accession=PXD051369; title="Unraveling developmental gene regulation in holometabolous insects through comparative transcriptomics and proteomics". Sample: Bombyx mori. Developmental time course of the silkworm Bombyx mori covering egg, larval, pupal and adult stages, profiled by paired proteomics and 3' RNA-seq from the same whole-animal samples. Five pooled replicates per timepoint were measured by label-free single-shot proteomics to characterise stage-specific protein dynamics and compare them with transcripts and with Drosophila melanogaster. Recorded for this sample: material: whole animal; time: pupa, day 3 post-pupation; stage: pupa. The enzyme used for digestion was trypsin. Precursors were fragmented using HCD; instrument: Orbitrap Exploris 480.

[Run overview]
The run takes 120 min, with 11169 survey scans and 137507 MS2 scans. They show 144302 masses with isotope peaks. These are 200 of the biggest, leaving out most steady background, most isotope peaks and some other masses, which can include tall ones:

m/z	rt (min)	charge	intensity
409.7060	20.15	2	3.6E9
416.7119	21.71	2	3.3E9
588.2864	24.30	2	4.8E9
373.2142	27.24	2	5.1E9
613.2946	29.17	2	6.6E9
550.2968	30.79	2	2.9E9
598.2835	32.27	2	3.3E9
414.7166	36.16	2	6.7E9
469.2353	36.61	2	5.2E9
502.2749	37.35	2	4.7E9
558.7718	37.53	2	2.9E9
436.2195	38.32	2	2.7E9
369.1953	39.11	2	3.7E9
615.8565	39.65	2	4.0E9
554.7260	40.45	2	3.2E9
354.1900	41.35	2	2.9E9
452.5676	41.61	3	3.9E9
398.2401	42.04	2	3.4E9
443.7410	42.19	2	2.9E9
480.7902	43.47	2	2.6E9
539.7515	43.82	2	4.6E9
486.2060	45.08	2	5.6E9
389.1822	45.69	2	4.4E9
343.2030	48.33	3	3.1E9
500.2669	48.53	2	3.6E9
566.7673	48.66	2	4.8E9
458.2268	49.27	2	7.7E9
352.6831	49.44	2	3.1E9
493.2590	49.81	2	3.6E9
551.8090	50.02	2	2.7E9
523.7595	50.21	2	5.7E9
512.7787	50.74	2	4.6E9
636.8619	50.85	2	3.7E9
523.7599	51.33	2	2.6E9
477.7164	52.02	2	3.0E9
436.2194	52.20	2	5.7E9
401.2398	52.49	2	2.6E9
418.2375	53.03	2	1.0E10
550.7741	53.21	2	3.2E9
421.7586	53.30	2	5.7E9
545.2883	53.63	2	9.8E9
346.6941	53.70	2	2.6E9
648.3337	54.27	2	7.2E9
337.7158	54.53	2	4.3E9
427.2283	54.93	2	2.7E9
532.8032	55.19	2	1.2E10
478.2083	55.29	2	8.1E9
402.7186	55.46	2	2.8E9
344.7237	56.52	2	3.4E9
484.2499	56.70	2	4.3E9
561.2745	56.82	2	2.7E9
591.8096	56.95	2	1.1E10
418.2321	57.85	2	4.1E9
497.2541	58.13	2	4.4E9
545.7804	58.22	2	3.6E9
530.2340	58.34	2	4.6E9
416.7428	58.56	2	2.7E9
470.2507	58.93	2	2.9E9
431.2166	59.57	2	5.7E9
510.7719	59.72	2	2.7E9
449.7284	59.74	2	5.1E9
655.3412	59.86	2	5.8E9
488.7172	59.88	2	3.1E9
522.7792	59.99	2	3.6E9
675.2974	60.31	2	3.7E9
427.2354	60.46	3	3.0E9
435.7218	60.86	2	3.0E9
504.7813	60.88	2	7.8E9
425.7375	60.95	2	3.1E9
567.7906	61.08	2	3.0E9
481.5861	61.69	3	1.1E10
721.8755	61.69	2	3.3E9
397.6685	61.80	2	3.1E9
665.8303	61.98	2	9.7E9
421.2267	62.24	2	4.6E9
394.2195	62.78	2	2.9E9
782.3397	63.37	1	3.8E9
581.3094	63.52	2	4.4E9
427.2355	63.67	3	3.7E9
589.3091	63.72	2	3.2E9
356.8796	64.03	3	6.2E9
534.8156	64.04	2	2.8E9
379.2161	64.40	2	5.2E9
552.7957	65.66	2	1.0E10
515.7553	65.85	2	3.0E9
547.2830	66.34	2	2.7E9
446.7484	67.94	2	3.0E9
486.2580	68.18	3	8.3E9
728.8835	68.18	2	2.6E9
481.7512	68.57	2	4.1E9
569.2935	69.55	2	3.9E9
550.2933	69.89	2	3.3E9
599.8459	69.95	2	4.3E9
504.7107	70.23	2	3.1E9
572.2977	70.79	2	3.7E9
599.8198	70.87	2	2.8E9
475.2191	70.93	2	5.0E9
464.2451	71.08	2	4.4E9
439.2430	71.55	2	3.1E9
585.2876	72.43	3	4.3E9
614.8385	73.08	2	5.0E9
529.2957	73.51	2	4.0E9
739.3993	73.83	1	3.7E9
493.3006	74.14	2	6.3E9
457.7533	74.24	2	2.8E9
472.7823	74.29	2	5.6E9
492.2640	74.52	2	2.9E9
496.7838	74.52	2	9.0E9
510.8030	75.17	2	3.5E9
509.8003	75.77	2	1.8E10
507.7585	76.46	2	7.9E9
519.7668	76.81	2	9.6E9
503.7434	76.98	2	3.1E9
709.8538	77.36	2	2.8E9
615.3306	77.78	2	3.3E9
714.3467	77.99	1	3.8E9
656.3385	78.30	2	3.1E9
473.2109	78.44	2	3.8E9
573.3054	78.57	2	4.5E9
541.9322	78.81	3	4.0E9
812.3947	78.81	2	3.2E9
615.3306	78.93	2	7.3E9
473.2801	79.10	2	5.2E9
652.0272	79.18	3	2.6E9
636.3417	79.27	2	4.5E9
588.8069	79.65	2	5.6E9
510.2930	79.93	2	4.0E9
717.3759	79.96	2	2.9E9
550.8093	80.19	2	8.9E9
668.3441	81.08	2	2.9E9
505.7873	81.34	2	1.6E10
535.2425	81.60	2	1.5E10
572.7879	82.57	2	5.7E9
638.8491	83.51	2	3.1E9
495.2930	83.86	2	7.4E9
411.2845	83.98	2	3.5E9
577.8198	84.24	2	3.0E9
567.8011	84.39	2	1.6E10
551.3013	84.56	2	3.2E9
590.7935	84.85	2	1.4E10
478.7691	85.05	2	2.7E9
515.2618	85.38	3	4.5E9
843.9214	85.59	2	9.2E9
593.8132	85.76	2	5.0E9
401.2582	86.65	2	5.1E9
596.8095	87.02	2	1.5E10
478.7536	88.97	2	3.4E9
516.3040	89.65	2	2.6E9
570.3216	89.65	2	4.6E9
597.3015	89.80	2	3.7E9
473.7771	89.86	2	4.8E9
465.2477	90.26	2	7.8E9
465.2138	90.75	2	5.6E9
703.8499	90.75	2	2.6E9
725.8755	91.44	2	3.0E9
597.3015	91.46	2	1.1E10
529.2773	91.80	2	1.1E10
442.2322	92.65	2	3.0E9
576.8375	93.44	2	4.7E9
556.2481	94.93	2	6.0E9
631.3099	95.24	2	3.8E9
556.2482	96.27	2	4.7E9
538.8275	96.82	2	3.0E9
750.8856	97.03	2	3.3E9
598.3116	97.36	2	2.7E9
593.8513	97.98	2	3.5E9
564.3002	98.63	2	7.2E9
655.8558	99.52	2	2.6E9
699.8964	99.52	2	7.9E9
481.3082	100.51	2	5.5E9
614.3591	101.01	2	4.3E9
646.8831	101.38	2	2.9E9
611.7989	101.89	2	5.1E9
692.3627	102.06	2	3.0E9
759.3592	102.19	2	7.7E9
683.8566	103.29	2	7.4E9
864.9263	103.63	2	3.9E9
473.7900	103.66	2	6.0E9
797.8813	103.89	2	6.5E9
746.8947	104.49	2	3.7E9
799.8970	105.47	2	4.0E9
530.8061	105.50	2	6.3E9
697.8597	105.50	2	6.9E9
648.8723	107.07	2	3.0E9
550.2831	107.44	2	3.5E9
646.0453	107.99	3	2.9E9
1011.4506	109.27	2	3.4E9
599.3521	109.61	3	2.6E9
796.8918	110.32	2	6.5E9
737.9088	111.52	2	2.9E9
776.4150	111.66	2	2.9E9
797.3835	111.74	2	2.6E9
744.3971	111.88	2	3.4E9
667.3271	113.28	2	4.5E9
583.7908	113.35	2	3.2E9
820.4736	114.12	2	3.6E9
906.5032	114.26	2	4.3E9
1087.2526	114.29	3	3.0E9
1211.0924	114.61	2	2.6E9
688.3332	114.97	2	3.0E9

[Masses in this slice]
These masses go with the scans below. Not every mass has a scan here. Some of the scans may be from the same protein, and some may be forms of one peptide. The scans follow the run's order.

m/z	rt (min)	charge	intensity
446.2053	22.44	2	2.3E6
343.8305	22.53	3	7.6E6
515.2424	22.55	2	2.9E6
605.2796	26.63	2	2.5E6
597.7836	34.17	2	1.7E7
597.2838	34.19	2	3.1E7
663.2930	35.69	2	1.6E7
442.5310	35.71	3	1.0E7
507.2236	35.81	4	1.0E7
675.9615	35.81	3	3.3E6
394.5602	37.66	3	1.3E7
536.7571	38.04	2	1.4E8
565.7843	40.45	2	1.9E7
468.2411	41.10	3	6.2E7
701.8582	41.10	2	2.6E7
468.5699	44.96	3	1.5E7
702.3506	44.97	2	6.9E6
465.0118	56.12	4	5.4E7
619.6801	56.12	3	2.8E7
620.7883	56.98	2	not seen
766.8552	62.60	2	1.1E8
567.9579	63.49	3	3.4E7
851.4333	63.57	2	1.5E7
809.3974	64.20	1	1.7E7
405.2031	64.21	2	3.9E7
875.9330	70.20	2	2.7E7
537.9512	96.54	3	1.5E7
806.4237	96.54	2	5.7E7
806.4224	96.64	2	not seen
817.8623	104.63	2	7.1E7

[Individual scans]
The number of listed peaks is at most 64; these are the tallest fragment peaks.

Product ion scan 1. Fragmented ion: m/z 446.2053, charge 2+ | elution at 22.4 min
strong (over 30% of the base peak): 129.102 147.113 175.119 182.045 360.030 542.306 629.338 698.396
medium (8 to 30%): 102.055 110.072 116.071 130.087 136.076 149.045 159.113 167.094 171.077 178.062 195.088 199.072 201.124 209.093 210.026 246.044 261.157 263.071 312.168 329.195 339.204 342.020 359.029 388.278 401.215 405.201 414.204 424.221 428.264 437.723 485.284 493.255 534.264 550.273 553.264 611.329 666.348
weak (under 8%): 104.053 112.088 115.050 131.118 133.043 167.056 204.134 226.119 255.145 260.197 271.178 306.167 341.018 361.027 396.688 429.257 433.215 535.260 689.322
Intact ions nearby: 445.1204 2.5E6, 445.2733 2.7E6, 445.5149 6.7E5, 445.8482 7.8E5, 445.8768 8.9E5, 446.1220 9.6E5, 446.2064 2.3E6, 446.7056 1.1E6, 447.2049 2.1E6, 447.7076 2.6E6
Assignments:
175.119,y(1)
329.195,y(3)
428.264,y(4)
485.284,y(5)
542.306,y(6)
629.338,y(7)
263.071,b(2)
255.145,y(2)-NH3
312.168,y(3)-NH3
611.329,y(7)-H2O
306.167,y(7)-H2O++
199.072,b(2)-CH4SO
414.204,precursor-CH4SO++
104.053,M immonium
112.088,R-NH3 immonium
Peptide matches:
1) DM(ox)SGGVGPR - confident
From: Bmp-2 (Q1G0N2)

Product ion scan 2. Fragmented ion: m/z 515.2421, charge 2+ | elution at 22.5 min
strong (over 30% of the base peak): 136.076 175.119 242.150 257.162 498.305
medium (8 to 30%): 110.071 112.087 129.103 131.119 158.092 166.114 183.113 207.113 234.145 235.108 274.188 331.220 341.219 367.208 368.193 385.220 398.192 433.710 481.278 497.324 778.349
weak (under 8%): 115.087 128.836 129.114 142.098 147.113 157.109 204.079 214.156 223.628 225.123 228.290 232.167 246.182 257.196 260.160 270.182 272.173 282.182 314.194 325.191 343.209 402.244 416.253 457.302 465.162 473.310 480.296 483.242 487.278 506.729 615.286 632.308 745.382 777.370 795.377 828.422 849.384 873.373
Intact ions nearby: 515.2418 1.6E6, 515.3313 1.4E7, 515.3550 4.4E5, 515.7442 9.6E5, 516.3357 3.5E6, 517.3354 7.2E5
Assignments:
175.119,y(1)
331.220,y(2)
632.308,y(5)
795.377,y(6)
398.192,y(6)++
433.710,y(7)++
235.108,b(2)
157.109,y(1)-H2O
158.092,y(1)-NH3
314.194,y(2)-NH3
615.286,y(5)-NH3
777.370,y(6)-H2O
778.349,y(6)-NH3
849.384,y(7)-NH3
207.113,a(2)
506.729,precursor-NH3++
465.162,int. YGED
112.087,R-NH3 immonium
129.114,R immonium
136.076,Y immonium
Peptide matches:
1) YAYGEDRR - confident
From: Bmp-2 (Q1G0N2)

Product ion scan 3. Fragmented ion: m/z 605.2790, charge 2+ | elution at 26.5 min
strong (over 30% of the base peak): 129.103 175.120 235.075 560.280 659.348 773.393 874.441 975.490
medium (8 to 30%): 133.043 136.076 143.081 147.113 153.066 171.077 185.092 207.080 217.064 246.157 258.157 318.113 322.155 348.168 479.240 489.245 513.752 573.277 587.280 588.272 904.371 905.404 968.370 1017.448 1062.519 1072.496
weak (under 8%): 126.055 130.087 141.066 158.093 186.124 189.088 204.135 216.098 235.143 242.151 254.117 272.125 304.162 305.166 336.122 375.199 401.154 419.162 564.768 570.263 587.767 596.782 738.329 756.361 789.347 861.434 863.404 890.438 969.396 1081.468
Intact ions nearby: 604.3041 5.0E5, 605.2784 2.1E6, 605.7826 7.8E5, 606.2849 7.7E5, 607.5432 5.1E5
Assignments:
175.120,y(1)
246.157,y(2)
375.199,y(3)
489.245,y(4)
560.280,y(5)
659.348,y(6)
773.393,y(7)
874.441,y(8)
975.490,y(9)
1062.519,y(10)
235.075,b(2)
336.122,b(3)
158.093,y(1)-NH3
756.361,y(7)-NH3
479.240,y(9)-H2O++
171.077,b(2)-CH4SO
217.064,b(2)-H2O
272.125,b(3)-CH4SO
318.113,b(3)-H2O
419.162,b(4)-H2O
207.080,a(2)
189.088,int. ST
216.098,int. TN
Peptide matches:
1) M(ox)STTNVANEAR - confident
From: Aminopeptidase (101736750, I3VR76)

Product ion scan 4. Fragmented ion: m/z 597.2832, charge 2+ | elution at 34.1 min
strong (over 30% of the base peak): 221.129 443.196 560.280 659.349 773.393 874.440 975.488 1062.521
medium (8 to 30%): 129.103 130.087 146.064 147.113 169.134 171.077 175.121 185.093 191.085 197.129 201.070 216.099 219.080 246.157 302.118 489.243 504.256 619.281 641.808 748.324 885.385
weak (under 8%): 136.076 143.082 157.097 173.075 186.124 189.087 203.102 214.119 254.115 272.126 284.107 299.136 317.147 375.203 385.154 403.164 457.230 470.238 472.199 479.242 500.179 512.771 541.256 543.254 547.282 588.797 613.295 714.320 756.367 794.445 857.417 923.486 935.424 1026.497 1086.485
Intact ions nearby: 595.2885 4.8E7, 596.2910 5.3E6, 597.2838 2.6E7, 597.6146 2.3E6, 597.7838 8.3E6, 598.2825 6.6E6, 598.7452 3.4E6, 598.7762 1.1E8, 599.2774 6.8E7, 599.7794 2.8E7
Compared with scan 3, this peptide measures about 15.99 Da lighter. Shared peaks include scan 3's y(3), y(4), y(5), y(6), y(7), y(8), y(9) and y(10). Moved by the same mass: scan 3's b(2) to 219.080.
Assignments:
175.121,y(1)
246.157,y(2)
375.203,y(3)
489.243,y(4)
560.280,y(5)
659.349,y(6)
773.393,y(7)
874.440,y(8)
975.488,y(9)
1062.521,y(10)
219.080,b(2)
543.254,y(5)-NH3
756.367,y(7)-NH3
857.417,y(8)-NH3
479.242,y(9)-H2O++
201.070,b(2)-H2O
302.118,b(3)-H2O
403.164,b(4)-H2O
191.085,a(2)
171.077,int. ST-H2O
185.093,int. TT-H2O
186.124,int. NV-CO
189.087,int. ST
203.102,int. TT
214.119,int. NV
216.099,int. TN
299.136,int. TTN-H2O
317.147,int. TTN
Peptide matches:
1) MSTTNVANEAR - confident
From: Aminopeptidase (101736750, I3VR76)

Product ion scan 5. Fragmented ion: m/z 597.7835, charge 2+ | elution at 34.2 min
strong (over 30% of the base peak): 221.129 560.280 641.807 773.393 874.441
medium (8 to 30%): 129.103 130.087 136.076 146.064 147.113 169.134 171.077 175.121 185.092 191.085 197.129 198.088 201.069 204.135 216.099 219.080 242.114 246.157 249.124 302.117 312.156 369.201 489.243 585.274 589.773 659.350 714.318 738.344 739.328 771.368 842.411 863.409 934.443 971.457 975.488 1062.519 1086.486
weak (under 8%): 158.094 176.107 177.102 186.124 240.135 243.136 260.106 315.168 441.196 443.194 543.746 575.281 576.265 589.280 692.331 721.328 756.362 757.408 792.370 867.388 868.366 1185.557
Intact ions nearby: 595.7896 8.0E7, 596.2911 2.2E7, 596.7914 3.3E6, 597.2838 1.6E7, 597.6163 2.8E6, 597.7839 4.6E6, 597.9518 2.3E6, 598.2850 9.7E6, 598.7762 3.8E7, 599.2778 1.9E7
Assignments:
175.121,y(1)
246.157,y(2)
489.243,y(4)
560.280,y(5)
659.350,y(6)
773.393,y(7)
874.441,y(8)
975.488,y(9)
1062.519,y(10)
219.080,b(2)
158.094,y(1)-NH3
756.362,y(7)-NH3
201.069,b(2)-H2O
302.117,b(3)-H2O
191.085,a(2)
315.168,int. TNV
Peptide matches:
1) MSTTNVANEAR isolated at M+1 - confident
From: Aminopeptidase (101736750, I3VR76)

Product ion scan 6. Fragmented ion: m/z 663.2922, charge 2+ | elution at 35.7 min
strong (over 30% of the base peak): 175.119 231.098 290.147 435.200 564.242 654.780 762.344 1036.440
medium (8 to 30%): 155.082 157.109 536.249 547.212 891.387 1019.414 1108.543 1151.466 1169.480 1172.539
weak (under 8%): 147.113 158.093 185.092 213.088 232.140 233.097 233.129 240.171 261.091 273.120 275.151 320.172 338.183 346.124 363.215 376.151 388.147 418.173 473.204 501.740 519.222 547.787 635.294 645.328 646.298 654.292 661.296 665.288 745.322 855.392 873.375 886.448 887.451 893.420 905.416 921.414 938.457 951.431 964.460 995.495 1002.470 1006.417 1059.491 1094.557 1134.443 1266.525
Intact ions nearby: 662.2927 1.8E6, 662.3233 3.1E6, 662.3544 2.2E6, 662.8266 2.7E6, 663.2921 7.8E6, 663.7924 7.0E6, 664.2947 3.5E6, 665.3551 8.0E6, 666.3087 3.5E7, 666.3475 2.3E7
Assignments:
175.119,y(1)
290.147,y(2)
665.288,y(5)
762.344,y(6)
891.387,y(7)
1006.417,y(8)
1169.480,y(9)
320.172,b(2)
435.200,b(3)
564.242,b(4)
661.296,b(5)
921.414,b(7)
1036.440,b(8)
1151.466,b(9)
157.109,y(1)-H2O
158.093,y(1)-NH3
273.120,y(2)-NH3
388.147,y(3)-NH3
745.322,y(6)-NH3
873.375,y(7)-H2O
418.173,b(3)-NH3
547.212,b(4)-NH3
1019.414,b(8)-NH3
1134.443,b(9)-NH3
536.249,a(4)
893.420,a(7)
654.292,precursor-H2O++
654.780,precursor-NH3++
376.151,int. PYD
473.204,int. PPYD
Peptide matches:
1) RYDEPPYDDR - confident
From: Bmp-2 (Q1G0N2)

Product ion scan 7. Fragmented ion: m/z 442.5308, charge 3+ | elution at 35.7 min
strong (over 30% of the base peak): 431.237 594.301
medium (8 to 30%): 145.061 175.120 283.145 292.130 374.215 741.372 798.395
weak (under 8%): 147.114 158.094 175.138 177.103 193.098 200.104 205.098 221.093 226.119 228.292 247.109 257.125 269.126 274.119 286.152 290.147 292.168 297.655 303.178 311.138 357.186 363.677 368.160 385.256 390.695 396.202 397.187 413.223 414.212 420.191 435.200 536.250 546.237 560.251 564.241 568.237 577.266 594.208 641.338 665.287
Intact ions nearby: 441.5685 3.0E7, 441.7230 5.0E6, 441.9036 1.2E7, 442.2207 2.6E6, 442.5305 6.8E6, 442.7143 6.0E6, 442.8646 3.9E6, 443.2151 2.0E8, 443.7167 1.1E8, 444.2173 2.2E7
Same neutral mass as scan 6, in a different charge state and at about the same time. The peaks in common include that scan's b(3), b(4), y(1), y(2) and y(5).
Assignments:
175.120,y(1)
290.147,y(2)
568.237,y(4)
665.287,y(5)
435.200,b(3)
564.241,b(4)
158.094,y(1)-NH3
546.237,b(4)-H2O
536.250,a(4)
Peptide matches:
1) RYDEPPYDDR - fairly confident
From: Bmp-2 (Q1G0N2)

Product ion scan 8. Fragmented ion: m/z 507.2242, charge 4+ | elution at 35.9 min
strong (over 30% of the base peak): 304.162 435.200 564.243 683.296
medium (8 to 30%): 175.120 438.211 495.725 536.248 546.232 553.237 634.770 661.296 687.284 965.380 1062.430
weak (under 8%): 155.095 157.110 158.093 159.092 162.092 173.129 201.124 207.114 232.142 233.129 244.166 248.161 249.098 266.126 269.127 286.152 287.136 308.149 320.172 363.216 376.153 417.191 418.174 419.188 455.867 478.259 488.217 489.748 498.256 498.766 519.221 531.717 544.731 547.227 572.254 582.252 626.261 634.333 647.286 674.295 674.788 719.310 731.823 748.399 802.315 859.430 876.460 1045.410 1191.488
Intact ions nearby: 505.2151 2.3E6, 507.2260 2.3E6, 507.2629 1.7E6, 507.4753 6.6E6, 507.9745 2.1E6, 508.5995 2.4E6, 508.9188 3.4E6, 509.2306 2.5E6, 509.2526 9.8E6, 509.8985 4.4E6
Compared with scan 7, the neutral mass is about 700.30 Da heavier. Shared peaks include scan 7's b(3), b(4) and y(1).
Assignments:
175.120,y(1)
304.162,y(2)
419.188,y(3)
582.252,y(4)
719.310,y(5)
438.211,y(6)++
495.725,y(7)++
553.237,y(8)++
634.770,y(9)++
683.296,y(10)++
455.867,y(10)+++
731.823,y(11)++
488.217,y(11)+++
320.172,b(2)
435.200,b(3)
564.243,b(4)
661.296,b(5)
157.110,y(1)-H2O
158.093,y(1)-NH3
286.152,y(2)-H2O
287.136,y(2)-NH3
626.261,y(9)-NH3++
674.295,y(10)-H2O++
674.788,y(10)-NH3++
417.191,b(3)-H2O
418.174,b(3)-NH3
546.232,b(4)-H2O
536.248,a(4)
376.153,int. PYD
Peptide matches:
1) RYDEPPYDDRHYDER - confident
From: Bmp-2 (Q1G0N2)

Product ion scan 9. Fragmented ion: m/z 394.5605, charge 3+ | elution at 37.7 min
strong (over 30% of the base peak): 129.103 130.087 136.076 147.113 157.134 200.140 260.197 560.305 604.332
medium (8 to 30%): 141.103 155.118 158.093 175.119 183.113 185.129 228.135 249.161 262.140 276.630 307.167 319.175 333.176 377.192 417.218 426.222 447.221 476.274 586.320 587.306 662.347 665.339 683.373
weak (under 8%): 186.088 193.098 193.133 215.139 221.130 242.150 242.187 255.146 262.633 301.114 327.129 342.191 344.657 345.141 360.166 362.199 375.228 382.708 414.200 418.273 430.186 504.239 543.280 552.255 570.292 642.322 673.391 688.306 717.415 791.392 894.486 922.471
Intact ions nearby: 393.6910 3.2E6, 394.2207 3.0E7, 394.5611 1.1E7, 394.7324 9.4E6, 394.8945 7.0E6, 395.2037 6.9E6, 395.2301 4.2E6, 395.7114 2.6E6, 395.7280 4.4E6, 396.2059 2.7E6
Assignments:
147.113,y(1)
260.197,y(2)
552.255,b(4)
276.630,b(4)++
665.339,b(5)
333.176,b(5)++
382.708,b(6)++
426.222,b(7)++
922.471,b(8)
129.103,y(1)-H2O
130.087,y(1)-NH3
242.187,y(2)-H2O
417.218,b(7)-H2O++
894.486,a(8)
Peptide matches:
1) HREEIVSALK - confident
From: Aminopeptidase (101736750, I3VR76)

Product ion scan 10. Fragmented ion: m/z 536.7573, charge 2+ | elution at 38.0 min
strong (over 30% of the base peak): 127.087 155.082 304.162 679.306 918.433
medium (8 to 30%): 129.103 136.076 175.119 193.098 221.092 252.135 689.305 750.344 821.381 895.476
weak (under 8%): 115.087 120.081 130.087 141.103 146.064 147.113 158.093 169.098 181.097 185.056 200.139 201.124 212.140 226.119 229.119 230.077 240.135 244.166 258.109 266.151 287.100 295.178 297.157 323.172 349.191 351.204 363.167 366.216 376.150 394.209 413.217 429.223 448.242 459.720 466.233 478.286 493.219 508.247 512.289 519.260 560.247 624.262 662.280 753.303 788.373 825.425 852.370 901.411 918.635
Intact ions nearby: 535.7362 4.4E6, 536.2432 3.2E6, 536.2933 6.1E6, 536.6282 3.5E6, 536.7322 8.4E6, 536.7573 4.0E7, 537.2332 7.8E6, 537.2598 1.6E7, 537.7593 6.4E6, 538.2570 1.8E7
Assignments:
175.119,y(1)
304.162,y(2)
679.306,y(5)
750.344,y(6)
821.381,y(7)
918.433,y(8)
459.720,y(8)++
508.247,y(9)++
155.082,b(2)
252.135,b(3)
323.172,b(4)
394.209,b(5)
158.093,y(1)-NH3
662.280,y(5)-NH3
901.411,y(8)-NH3
127.087,a(2)
295.178,a(4)
366.216,a(5)
141.103,int. PA-CO
169.098,int. PA
240.135,int. PAA
266.151,int. PPA
376.150,int. PYD
136.076,Y immonium
Peptide matches:
1) GPPAAPYDER - confident
From: Bmp-2 (Q1G0N2)

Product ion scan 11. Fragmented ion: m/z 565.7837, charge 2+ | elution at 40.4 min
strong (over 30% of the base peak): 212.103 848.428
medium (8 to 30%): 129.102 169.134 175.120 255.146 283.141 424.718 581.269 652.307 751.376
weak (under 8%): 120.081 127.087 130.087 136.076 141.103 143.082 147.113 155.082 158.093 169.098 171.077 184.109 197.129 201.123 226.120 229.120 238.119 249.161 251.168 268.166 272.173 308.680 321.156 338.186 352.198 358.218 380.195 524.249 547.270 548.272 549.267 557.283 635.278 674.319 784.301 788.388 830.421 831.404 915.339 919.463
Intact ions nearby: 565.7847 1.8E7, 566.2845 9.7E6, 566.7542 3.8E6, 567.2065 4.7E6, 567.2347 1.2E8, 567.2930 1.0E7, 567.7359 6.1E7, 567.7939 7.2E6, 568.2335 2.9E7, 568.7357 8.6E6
Assignments:
175.120,y(1)
524.249,y(4)
581.269,y(5)
652.307,y(6)
751.376,y(7)
848.428,y(8)
424.718,y(8)++
919.463,y(9)
212.103,b(3)
283.141,b(4)
380.195,b(5)
158.093,y(1)-NH3
635.278,y(6)-NH3
830.421,y(8)-H2O
831.404,y(8)-NH3
184.109,a(3)
255.146,a(4)
352.198,a(5)
127.087,int. GP-CO
141.103,int. PA-CO
155.082,int. GP
169.098,int. PA
169.134,int. PV-CO
197.129,int. PV
226.120,int. GPA
268.166,int. APV
136.076,Y immonium
Peptide matches:
1) GGPAPVAGGYER - confident
From: Bmp-2 (Q1G0N2)

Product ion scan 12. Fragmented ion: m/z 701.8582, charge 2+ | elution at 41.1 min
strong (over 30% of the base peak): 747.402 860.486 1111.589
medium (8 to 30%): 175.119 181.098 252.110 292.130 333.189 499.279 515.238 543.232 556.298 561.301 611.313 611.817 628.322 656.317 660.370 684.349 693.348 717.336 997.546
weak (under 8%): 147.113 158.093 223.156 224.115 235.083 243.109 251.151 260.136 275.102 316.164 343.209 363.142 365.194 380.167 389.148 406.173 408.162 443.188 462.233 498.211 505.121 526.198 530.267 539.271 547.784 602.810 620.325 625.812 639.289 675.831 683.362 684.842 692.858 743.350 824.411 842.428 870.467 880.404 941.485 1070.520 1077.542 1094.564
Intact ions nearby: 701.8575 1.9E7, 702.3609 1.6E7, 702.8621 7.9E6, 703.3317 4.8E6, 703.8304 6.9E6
Assignments:
175.119,y(1)
333.189,y(3)
462.233,y(4)
561.301,y(5)
660.370,y(6)
747.402,y(7)
860.486,y(8)
997.546,y(9)
499.279,y(9)++
1111.589,y(10)
556.298,y(10)++
620.325,y(11)++
292.130,b(2)
406.173,b(3)
543.232,b(4)
656.317,b(5)
743.350,b(6)
941.485,b(8)
1070.520,b(9)
158.093,y(1)-NH3
316.164,y(3)-NH3
1094.564,y(10)-NH3
547.784,y(10)-NH3++
611.817,y(11)-NH3++
275.102,b(2)-NH3
389.148,b(3)-NH3
639.289,b(5)-NH3
824.411,b(7)-H2O
515.238,a(4)
628.322,a(5)
692.858,precursor-H2O++
693.348,precursor-NH3++
223.156,int. HI-CO
224.115,int. NH-CO
243.109,int. QN
251.151,int. HI
252.110,int. NH
365.194,int. NHI
380.167,int. QNH
Peptide matches:
1) YQNHISVVEGTR - confident
From: Bmp-2 (Q1G0N2)

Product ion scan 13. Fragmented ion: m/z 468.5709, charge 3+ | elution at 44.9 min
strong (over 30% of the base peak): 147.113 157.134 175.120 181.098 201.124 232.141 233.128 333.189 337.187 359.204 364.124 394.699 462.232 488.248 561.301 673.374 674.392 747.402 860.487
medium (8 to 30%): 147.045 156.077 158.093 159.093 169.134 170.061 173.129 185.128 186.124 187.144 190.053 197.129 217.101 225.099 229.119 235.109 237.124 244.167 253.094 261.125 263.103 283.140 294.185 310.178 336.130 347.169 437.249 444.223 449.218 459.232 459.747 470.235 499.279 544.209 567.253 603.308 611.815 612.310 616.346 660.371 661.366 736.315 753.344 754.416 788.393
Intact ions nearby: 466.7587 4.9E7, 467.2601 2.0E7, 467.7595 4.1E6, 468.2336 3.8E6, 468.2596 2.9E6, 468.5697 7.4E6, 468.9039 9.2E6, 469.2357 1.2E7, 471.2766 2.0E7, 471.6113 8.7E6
Against scan 12, the neutral mass is about 0.99 Da heavier. Recurring here: scan 12's y(1), y(3), y(4), y(5), y(6), y(7), y(8) and y(9)++.
Assignments:
175.120,y(1)
333.189,y(3)
462.232,y(4)
561.301,y(5)
660.371,y(6)
747.402,y(7)
860.487,y(8)
499.279,y(9)++
158.093,y(1)-NH3
444.223,y(4)-H2O
611.815,y(11)-H2O++
612.310,y(11)-NH3++
437.249,int. HISV
Peptide matches:
1) YQN(deam)HISVVEGTR - fairly confident
2) YQ(deam)NHISVVEGTR - doubtful
The doubt is over which residue is modified.
From: Bmp-2 (Q1G0N2)

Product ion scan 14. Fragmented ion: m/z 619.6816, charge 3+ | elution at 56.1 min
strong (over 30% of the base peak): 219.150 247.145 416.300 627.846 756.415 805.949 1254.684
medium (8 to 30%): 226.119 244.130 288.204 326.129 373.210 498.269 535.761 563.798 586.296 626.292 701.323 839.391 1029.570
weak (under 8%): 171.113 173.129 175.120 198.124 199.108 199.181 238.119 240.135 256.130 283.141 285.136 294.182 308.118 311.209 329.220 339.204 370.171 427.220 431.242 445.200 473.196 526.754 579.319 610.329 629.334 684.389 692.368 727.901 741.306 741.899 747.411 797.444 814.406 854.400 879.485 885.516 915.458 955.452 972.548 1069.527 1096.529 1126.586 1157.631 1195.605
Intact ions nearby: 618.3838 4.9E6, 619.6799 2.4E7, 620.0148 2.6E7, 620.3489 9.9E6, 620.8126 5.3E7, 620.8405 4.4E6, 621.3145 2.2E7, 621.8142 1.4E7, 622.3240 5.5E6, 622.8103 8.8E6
Assignments:
416.300,y(3)
885.516,y(7)
972.548,y(8)
1029.570,y(9)
1157.631,y(10)
579.319,y(10)++
1254.684,y(11)
627.846,y(11)++
684.389,y(12)++
727.901,y(13)++
756.415,y(14)++
805.949,y(15)++
879.485,y(16)++
247.145,b(2)
747.411,y(14)-H2O++
219.150,a(2)
198.124,int. PQ-CO
226.119,int. PQ
244.130,int. VGS
283.141,int. PQG
339.204,int. LPQ
370.171,int. PQGS
498.269,int. PQGSK
Peptide matches:
1) VFVGSLPQGSKPEDLRK - confident
From: Bmp-2 (Q1G0N2)

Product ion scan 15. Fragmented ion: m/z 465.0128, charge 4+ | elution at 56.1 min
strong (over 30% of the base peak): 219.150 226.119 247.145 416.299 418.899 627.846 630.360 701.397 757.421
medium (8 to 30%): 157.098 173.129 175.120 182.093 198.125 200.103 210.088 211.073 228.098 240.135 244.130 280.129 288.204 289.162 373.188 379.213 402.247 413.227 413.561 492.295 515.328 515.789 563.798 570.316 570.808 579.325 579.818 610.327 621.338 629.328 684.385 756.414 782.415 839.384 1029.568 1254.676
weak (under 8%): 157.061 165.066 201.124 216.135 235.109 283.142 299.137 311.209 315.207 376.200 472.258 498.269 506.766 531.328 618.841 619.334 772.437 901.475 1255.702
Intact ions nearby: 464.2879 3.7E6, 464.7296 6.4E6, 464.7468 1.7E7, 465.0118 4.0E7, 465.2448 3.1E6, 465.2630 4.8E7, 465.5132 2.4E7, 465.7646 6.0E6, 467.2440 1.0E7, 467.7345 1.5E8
Same neutral mass as scan 14, in a different charge state and at about the same time. Recurring here: that scan's b(2), y(3), y(9), y(10)++, y(11), y(11)++, y(12)++ and y(14)++.
Assignments:
416.299,y(3)
531.328,y(4)
757.421,y(6)
379.213,y(6)++
1029.568,y(9)
579.325,y(10)++
1254.676,y(11)
627.846,y(11)++
418.899,y(11)+++
684.385,y(12)++
756.414,y(14)++
247.145,b(2)
570.316,y(10)-H2O++
570.808,y(10)-NH3++
618.841,y(11)-H2O++
619.334,y(11)-NH3++
472.258,b(5)-H2O
219.150,a(2)
157.098,int. VG
173.129,int. SL-CO
198.125,int. PQ-CO
201.124,int. SL
216.135,int. SK
226.119,int. PQ
244.130,int. VGS
283.142,int. PQG
498.269,int. PQGSK
Peptide matches:
1) VFVGSLPQGSKPEDLRK - confident
From: Bmp-2 (Q1G0N2)

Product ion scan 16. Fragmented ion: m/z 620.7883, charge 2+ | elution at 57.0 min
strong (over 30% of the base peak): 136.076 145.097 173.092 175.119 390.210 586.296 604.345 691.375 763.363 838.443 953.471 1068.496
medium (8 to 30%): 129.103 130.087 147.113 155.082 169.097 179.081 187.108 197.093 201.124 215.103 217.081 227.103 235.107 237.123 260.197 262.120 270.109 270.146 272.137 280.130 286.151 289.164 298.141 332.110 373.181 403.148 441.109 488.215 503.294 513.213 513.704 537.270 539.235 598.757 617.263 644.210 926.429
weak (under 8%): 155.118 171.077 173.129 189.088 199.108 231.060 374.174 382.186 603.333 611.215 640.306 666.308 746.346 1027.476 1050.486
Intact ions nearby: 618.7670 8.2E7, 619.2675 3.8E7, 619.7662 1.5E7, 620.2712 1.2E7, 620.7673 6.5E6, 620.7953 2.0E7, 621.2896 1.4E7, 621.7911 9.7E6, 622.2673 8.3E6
Assignments:
175.119,y(1)
289.164,y(2)
390.210,y(3)
503.294,y(4)
604.345,y(5)
691.375,y(6)
838.443,y(7)
953.471,y(8)
1068.496,y(9)
173.092,b(2)
403.148,b(4)
272.137,y(2)-NH3
373.181,y(3)-NH3
1050.486,y(9)-H2O
155.082,b(2)-H2O
270.109,b(3)-H2O
145.097,a(2)
171.077,int. ST-H2O
189.088,int. ST
217.081,int. TD
231.060,int. DD
235.107,int. FS
332.110,int. TDD
Peptide matches:
1) ATDDFSTLTNR - fairly confident
From: Aminopeptidase (101736750, I3VR76)

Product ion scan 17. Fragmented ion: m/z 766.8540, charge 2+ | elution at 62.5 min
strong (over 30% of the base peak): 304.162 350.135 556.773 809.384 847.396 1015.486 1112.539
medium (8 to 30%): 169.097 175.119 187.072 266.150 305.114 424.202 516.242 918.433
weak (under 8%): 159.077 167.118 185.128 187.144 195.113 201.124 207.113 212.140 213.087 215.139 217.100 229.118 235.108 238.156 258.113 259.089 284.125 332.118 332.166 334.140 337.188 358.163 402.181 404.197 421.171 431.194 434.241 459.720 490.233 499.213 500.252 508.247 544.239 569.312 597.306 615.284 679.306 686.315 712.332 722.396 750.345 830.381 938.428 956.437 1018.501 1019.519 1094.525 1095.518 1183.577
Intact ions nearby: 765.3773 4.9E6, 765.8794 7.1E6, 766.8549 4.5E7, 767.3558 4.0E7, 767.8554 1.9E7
Assignments:
175.119,y(1)
304.162,y(2)
516.242,y(4)
679.306,y(5)
750.345,y(6)
847.396,y(7)
424.202,y(7)++
918.433,y(8)
459.720,y(8)++
1015.486,y(9)
508.247,y(9)++
1112.539,y(10)
556.773,y(10)++
1183.577,y(11)
187.072,b(2)
350.135,b(3)
421.171,b(4)
615.284,b(6)
686.315,b(7)
499.213,y(4)-NH3
1094.525,y(10)-H2O
1095.518,y(10)-NH3
159.077,a(2)
167.118,int. PP-CO
169.097,int. AP
195.113,int. PP
207.113,int. AY-CO
213.087,int. PD
235.108,int. AY
266.150,int. APP
337.188,int. APPA
434.241,int. PPAPA
500.252,int. PAPAY
544.239,int. PAYPD
597.306,int. PPAPAY
Peptide matches:
1) DAYAPPAPAYPDER - confident
From: Bmp-2 (Q1G0N2)

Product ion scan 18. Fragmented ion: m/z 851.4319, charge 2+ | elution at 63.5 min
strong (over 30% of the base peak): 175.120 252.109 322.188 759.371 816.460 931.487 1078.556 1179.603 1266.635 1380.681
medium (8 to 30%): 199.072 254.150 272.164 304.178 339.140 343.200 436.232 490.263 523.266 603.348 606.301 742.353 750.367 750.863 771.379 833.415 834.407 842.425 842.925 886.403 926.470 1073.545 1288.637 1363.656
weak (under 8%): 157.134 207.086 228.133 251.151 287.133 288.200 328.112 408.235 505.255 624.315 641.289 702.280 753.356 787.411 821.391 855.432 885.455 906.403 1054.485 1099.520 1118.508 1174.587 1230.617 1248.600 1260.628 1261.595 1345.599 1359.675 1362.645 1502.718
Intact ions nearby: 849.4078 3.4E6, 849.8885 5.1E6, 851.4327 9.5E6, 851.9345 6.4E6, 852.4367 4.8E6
Assignments:
175.120,y(1)
490.263,y(4)
603.348,y(5)
816.460,y(8)
931.487,y(9)
1078.556,y(10)
1179.603,y(11)
1266.635,y(12)
1380.681,y(13)
759.371,y(14)++
322.188,b(3)
436.232,b(4)
523.266,b(5)
624.315,b(6)
771.379,b(7)
886.403,b(8)
1099.520,b(11)
287.133,y(2)-NH3
1363.656,y(13)-NH3
750.367,y(14)-H2O++
750.863,y(14)-NH3++
304.178,b(3)-H2O
505.255,b(5)-H2O
606.301,b(6)-H2O
157.134,a(2)
408.235,a(4)
842.425,precursor-H2O++
842.925,precursor-NH3++
251.151,int. LH
252.109,int. HN
339.140,int. HNS
Peptide matches:
1) ALHNSTFN(deam)GGVISVER - confident
From: Bmp-2 (Q1G0N2)

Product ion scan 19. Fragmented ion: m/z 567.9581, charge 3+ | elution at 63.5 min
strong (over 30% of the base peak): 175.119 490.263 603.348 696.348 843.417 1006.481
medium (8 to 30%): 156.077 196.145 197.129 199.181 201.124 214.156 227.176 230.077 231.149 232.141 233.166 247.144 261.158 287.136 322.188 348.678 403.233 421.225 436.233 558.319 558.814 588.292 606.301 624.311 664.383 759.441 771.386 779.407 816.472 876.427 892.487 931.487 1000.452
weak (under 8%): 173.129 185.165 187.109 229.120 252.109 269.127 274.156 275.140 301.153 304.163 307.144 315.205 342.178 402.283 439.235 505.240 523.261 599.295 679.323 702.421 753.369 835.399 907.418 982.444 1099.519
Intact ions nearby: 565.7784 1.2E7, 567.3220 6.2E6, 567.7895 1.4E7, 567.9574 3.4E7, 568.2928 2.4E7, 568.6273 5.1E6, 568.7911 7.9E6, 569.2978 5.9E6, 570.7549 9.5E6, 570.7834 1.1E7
Same neutral mass as scan 18, at another charge and at about the same time. Shared peaks include scan 18's b(5), b(6), b(7), b(11), y(1), y(4), y(5) and y(9).
Assignments:
175.119,y(1)
304.163,y(2)
403.233,y(3)
490.263,y(4)
603.348,y(5)
702.421,y(6)
759.441,y(7)
931.487,y(9)
322.188,b(3)
436.233,b(4)
523.261,b(5)
624.311,b(6)
771.386,b(7)
1000.452,b(10)
1099.519,b(11)
287.136,y(2)-NH3
606.301,b(6)-H2O
753.369,b(7)-H2O
982.444,b(10)-H2O
173.129,int. IS-CO
187.109,int. SV
201.124,int. IS
229.120,int. VE
230.077,int. N(deam)GG
252.109,int. HN
Peptide matches:
1) ALHNSTFN(deam)GGVISVER - confident
From: Bmp-2 (Q1G0N2)

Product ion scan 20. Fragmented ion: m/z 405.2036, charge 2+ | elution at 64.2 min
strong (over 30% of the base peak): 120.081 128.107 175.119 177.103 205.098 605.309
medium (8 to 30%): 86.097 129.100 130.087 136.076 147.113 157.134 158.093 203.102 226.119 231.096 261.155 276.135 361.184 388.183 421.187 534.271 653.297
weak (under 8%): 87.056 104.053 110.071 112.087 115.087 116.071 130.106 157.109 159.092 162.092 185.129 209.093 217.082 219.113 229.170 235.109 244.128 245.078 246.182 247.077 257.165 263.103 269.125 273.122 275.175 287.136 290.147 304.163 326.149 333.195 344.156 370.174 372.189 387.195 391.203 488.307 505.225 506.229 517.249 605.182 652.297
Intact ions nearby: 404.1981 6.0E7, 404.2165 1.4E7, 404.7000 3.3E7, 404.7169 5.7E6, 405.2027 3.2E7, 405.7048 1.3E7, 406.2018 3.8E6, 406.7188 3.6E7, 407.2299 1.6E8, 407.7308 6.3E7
Assignments:
175.119,y(1)
290.147,y(2)
421.187,y(3)
534.271,y(4)
605.309,y(5)
205.098,b(2)
276.135,b(3)
157.109,y(1)-H2O
158.093,y(1)-NH3
273.122,y(2)-NH3
517.249,y(4)-NH3
177.103,a(2)
157.134,int. AL-CO
185.129,int. AL
219.113,int. FA
247.077,int. MD
86.097,L/I immonium
104.053,M immonium
112.087,R-NH3 immonium
120.081,F immonium
Peptide matches:
1) GFALMDR - fairly confident
From: Bmp-2 (Q1G0N2)

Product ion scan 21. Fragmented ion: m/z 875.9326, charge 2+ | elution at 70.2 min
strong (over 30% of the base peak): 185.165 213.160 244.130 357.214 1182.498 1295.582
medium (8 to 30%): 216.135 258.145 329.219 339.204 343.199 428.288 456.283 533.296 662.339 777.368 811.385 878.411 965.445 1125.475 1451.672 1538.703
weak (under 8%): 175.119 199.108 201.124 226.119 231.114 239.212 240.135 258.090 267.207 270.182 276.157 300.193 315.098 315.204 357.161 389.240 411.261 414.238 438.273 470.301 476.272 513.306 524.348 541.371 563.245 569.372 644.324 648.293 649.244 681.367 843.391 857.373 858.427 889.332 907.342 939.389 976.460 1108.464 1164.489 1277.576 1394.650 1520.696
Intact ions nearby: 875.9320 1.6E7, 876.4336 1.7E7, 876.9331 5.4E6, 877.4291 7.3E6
Assignments:
276.157,y(2)
389.240,y(3)
476.272,y(4)
533.296,y(5)
662.339,y(6)
777.368,y(7)
878.411,y(8)
965.445,y(9)
1125.475,y(10)
563.245,y(10)++
1182.498,y(11)
1295.582,y(12)
648.293,y(12)++
1394.650,y(13)
1451.672,y(14)
1538.703,y(15)
213.160,b(2)
300.193,b(3)
357.214,b(4)
456.283,b(5)
569.372,b(6)
258.145,y(2)-H2O
644.324,y(6)-H2O
1164.489,y(11)-H2O
1277.576,y(12)-H2O
1520.696,y(15)-H2O
339.204,b(4)-H2O
438.273,b(5)-H2O
185.165,a(2)
329.219,a(4)
428.288,a(5)
541.371,a(6)
201.124,int. IS
226.119,int. SGV-H2O
244.130,int. SGV
270.182,int. GVL
Peptide matches:
1) VISGVLGC(cam)STDEGSLEK - confident
From: Aminopeptidase (101736750, I3VR76)

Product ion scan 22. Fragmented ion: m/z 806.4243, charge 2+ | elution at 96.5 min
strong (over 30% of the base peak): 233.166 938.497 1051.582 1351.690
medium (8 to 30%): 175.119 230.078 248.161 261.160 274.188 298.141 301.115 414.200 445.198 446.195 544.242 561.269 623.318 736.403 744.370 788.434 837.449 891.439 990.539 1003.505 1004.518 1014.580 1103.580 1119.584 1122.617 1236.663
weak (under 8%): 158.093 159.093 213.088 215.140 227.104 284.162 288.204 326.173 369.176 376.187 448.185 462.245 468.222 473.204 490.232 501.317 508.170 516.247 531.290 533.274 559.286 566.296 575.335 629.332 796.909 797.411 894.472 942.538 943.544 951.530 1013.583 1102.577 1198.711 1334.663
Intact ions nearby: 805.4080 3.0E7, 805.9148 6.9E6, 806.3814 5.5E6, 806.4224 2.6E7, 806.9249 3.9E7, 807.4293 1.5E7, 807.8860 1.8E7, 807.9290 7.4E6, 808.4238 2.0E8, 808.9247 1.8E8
Assignments:
175.119,y(1)
274.188,y(2)
566.296,y(4)
623.318,y(5)
736.403,y(6)
837.449,y(7)
938.497,y(8)
1051.582,y(9)
1122.617,y(10)
1236.663,y(11)
1351.690,y(12)
261.160,b(2)
376.187,b(3)
490.232,b(4)
561.269,b(5)
158.093,y(1)-NH3
1334.663,y(12)-NH3
473.204,b(4)-NH3
544.242,b(5)-NH3
233.166,a(2)
533.274,a(5)
215.140,int. IT
230.078,int. DN
301.115,int. DNA
414.200,int. IDNA
Peptide matches:
1) FIDNAITTIGYEVR - confident
From: Aminopeptidase (101736750, I3VR76)

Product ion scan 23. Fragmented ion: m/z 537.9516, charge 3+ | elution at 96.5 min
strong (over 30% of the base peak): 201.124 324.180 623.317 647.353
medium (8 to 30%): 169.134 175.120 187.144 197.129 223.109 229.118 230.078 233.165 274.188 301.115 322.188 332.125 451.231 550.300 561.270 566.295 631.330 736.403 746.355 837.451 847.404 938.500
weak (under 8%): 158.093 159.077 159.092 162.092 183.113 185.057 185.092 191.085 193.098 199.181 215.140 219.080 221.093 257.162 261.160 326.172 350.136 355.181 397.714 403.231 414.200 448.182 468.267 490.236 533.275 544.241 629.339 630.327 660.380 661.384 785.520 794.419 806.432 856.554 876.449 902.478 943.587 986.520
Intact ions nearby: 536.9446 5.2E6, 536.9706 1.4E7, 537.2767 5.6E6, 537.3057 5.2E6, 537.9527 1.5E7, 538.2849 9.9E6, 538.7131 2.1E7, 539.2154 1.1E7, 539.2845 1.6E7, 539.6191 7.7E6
Same neutral mass as scan 22, in a different charge state and at about the same time. The peaks in common include scan 22's b(5), y(1), y(2), y(4), y(5), y(6), y(7) and y(8).
Assignments:
175.120,y(1)
274.188,y(2)
403.231,y(3)
566.295,y(4)
623.317,y(5)
736.403,y(6)
837.451,y(7)
938.500,y(8)
261.160,b(2)
490.236,b(4)
561.270,b(5)
876.449,b(8)
158.093,y(1)-NH3
257.162,y(2)-NH3
544.241,b(5)-NH3
233.165,a(2)
533.275,a(5)
301.115,int. DNA
332.125,int. GYE-H2O
350.136,int. GYE
414.200,int. IDNA
Peptide matches:
1) FIDNAITTIGYEVR - confident
From: Aminopeptidase (101736750, I3VR76)

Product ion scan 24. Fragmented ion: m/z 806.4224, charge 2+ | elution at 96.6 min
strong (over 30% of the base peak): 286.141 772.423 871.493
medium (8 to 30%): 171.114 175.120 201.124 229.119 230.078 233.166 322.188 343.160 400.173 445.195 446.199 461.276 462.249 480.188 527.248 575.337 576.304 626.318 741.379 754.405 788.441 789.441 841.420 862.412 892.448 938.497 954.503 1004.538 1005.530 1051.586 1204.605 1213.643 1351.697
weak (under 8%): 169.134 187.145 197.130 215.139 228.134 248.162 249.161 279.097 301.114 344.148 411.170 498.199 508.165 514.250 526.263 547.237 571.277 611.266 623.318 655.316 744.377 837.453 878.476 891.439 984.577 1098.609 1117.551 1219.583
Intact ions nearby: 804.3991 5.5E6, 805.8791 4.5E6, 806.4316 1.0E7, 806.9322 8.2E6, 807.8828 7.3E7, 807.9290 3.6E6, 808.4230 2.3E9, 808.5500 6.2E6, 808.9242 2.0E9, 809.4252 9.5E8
Same neutral mass as scan 23, in a different charge state and at about the same time. The peaks in common include that scan's y(1), y(5), y(7) and y(8).
Assignments:
175.120,y(1)
623.318,y(5)
837.453,y(7)
938.497,y(8)
1051.586,y(9)
1351.697,y(12)
233.166,a(2)
Peptide matches:
1) FIDNAITTIGYEVR - fairly confident
From: Aminopeptidase (101736750, I3VR76)

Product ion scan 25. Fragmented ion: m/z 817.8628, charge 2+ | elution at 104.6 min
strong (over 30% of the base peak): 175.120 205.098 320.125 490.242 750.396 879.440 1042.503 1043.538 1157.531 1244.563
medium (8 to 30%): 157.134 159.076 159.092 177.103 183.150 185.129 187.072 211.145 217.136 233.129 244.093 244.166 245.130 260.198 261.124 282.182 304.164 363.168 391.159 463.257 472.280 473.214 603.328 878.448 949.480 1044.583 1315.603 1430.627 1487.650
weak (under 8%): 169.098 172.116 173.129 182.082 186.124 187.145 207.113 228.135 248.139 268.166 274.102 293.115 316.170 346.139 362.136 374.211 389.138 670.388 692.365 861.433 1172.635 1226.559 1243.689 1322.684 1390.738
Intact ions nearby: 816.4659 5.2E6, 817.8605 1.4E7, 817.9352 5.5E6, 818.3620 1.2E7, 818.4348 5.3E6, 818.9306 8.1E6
Assignments:
175.120,y(1)
304.164,y(2)
490.242,y(3)
603.328,y(4)
750.396,y(5)
879.440,y(6)
1042.503,y(7)
1157.531,y(8)
1244.563,y(9)
1315.603,y(10)
1430.627,y(11)
1487.650,y(12)
205.098,b(2)
320.125,b(3)
391.159,b(4)
473.214,y(3)-NH3
861.433,y(6)-H2O
1226.559,y(9)-H2O
177.103,a(2)
363.168,a(4)
159.076,int. AS
187.072,int. DA
244.093,int. GDA
274.102,int. DAS
293.115,int. YE
159.092,W immonium
Peptide matches:
1) FGDASDYEFLWER - confident
From: Aminopeptidase (101736750, I3VR76)

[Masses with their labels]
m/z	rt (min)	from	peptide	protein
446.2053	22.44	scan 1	DM(ox)SGGVGPR	Bmp-2 (Q1G0N2)
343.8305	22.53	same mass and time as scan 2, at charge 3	YAYGEDRR	Bmp-2 (Q1G0N2)
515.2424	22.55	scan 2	YAYGEDRR	Bmp-2 (Q1G0N2)
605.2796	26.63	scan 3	M(ox)STTNVANEAR	Aminopeptidase (I3VR76)
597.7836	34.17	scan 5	MSTTNVANEAR isolated at M+1	Aminopeptidase (I3VR76)
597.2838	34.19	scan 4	MSTTNVANEAR	Aminopeptidase (I3VR76)
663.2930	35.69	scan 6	RYDEPPYDDR	Bmp-2 (Q1G0N2)
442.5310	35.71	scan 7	RYDEPPYDDR	Bmp-2 (Q1G0N2)
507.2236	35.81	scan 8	RYDEPPYDDRHYDER	Bmp-2 (Q1G0N2)
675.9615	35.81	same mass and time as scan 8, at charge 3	RYDEPPYDDRHYDER	Bmp-2 (Q1G0N2)
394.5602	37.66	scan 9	HREEIVSALK	Aminopeptidase (I3VR76)
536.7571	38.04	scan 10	GPPAAPYDER	Bmp-2 (Q1G0N2)
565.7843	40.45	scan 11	GGPAPVAGGYER	Bmp-2 (Q1G0N2)
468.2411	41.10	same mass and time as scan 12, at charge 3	YQNHISVVEGTR	Bmp-2 (Q1G0N2)
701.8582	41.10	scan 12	YQNHISVVEGTR	Bmp-2 (Q1G0N2)
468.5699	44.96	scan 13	YQN(deam)HISVVEGTR (site uncertain)	Bmp-2 (Q1G0N2)
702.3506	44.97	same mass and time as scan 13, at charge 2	YQN(deam)HISVVEGTR (site uncertain)	Bmp-2 (Q1G0N2)
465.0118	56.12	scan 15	VFVGSLPQGSKPEDLRK	Bmp-2 (Q1G0N2)
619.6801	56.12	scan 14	VFVGSLPQGSKPEDLRK	Bmp-2 (Q1G0N2)
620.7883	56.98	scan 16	ATDDFSTLTNR	Aminopeptidase (I3VR76)
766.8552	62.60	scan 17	DAYAPPAPAYPDER	Bmp-2 (Q1G0N2)
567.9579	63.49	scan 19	ALHNSTFN(deam)GGVISVER	Bmp-2 (Q1G0N2)
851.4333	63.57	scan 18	ALHNSTFN(deam)GGVISVER	Bmp-2 (Q1G0N2)
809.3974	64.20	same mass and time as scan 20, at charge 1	GFALMDR	Bmp-2 (Q1G0N2)
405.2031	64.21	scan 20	GFALMDR	Bmp-2 (Q1G0N2)
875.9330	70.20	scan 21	VISGVLGC(cam)STDEGSLEK	Aminopeptidase (I3VR76)
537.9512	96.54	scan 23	FIDNAITTIGYEVR	Aminopeptidase (I3VR76)
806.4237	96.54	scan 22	FIDNAITTIGYEVR	Aminopeptidase (I3VR76)
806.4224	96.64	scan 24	FIDNAITTIGYEVR	Aminopeptidase (I3VR76)
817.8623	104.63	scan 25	FGDASDYEFLWER	Aminopeptidase (I3VR76)

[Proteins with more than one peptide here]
- Scans 1, 2, 6, 7, 8, 10, 11, 12, 13, 14, 15, 17, 18, 19 and 20: 11 peptides of Bmp-2 (Q1G0N2). These scans cover residues 7-23, 57-72, 128-152, 156-196, 227-238 and 261-269 of its 297 residues.
- Scans 3, 4, 5, 9, 16, 21, 22, 23, 24 and 25: 6 peptides of Aminopeptidase (101736750, I3VR76). These scans cover residues 678-702, 750-790 and 897-906 of its 930 residues.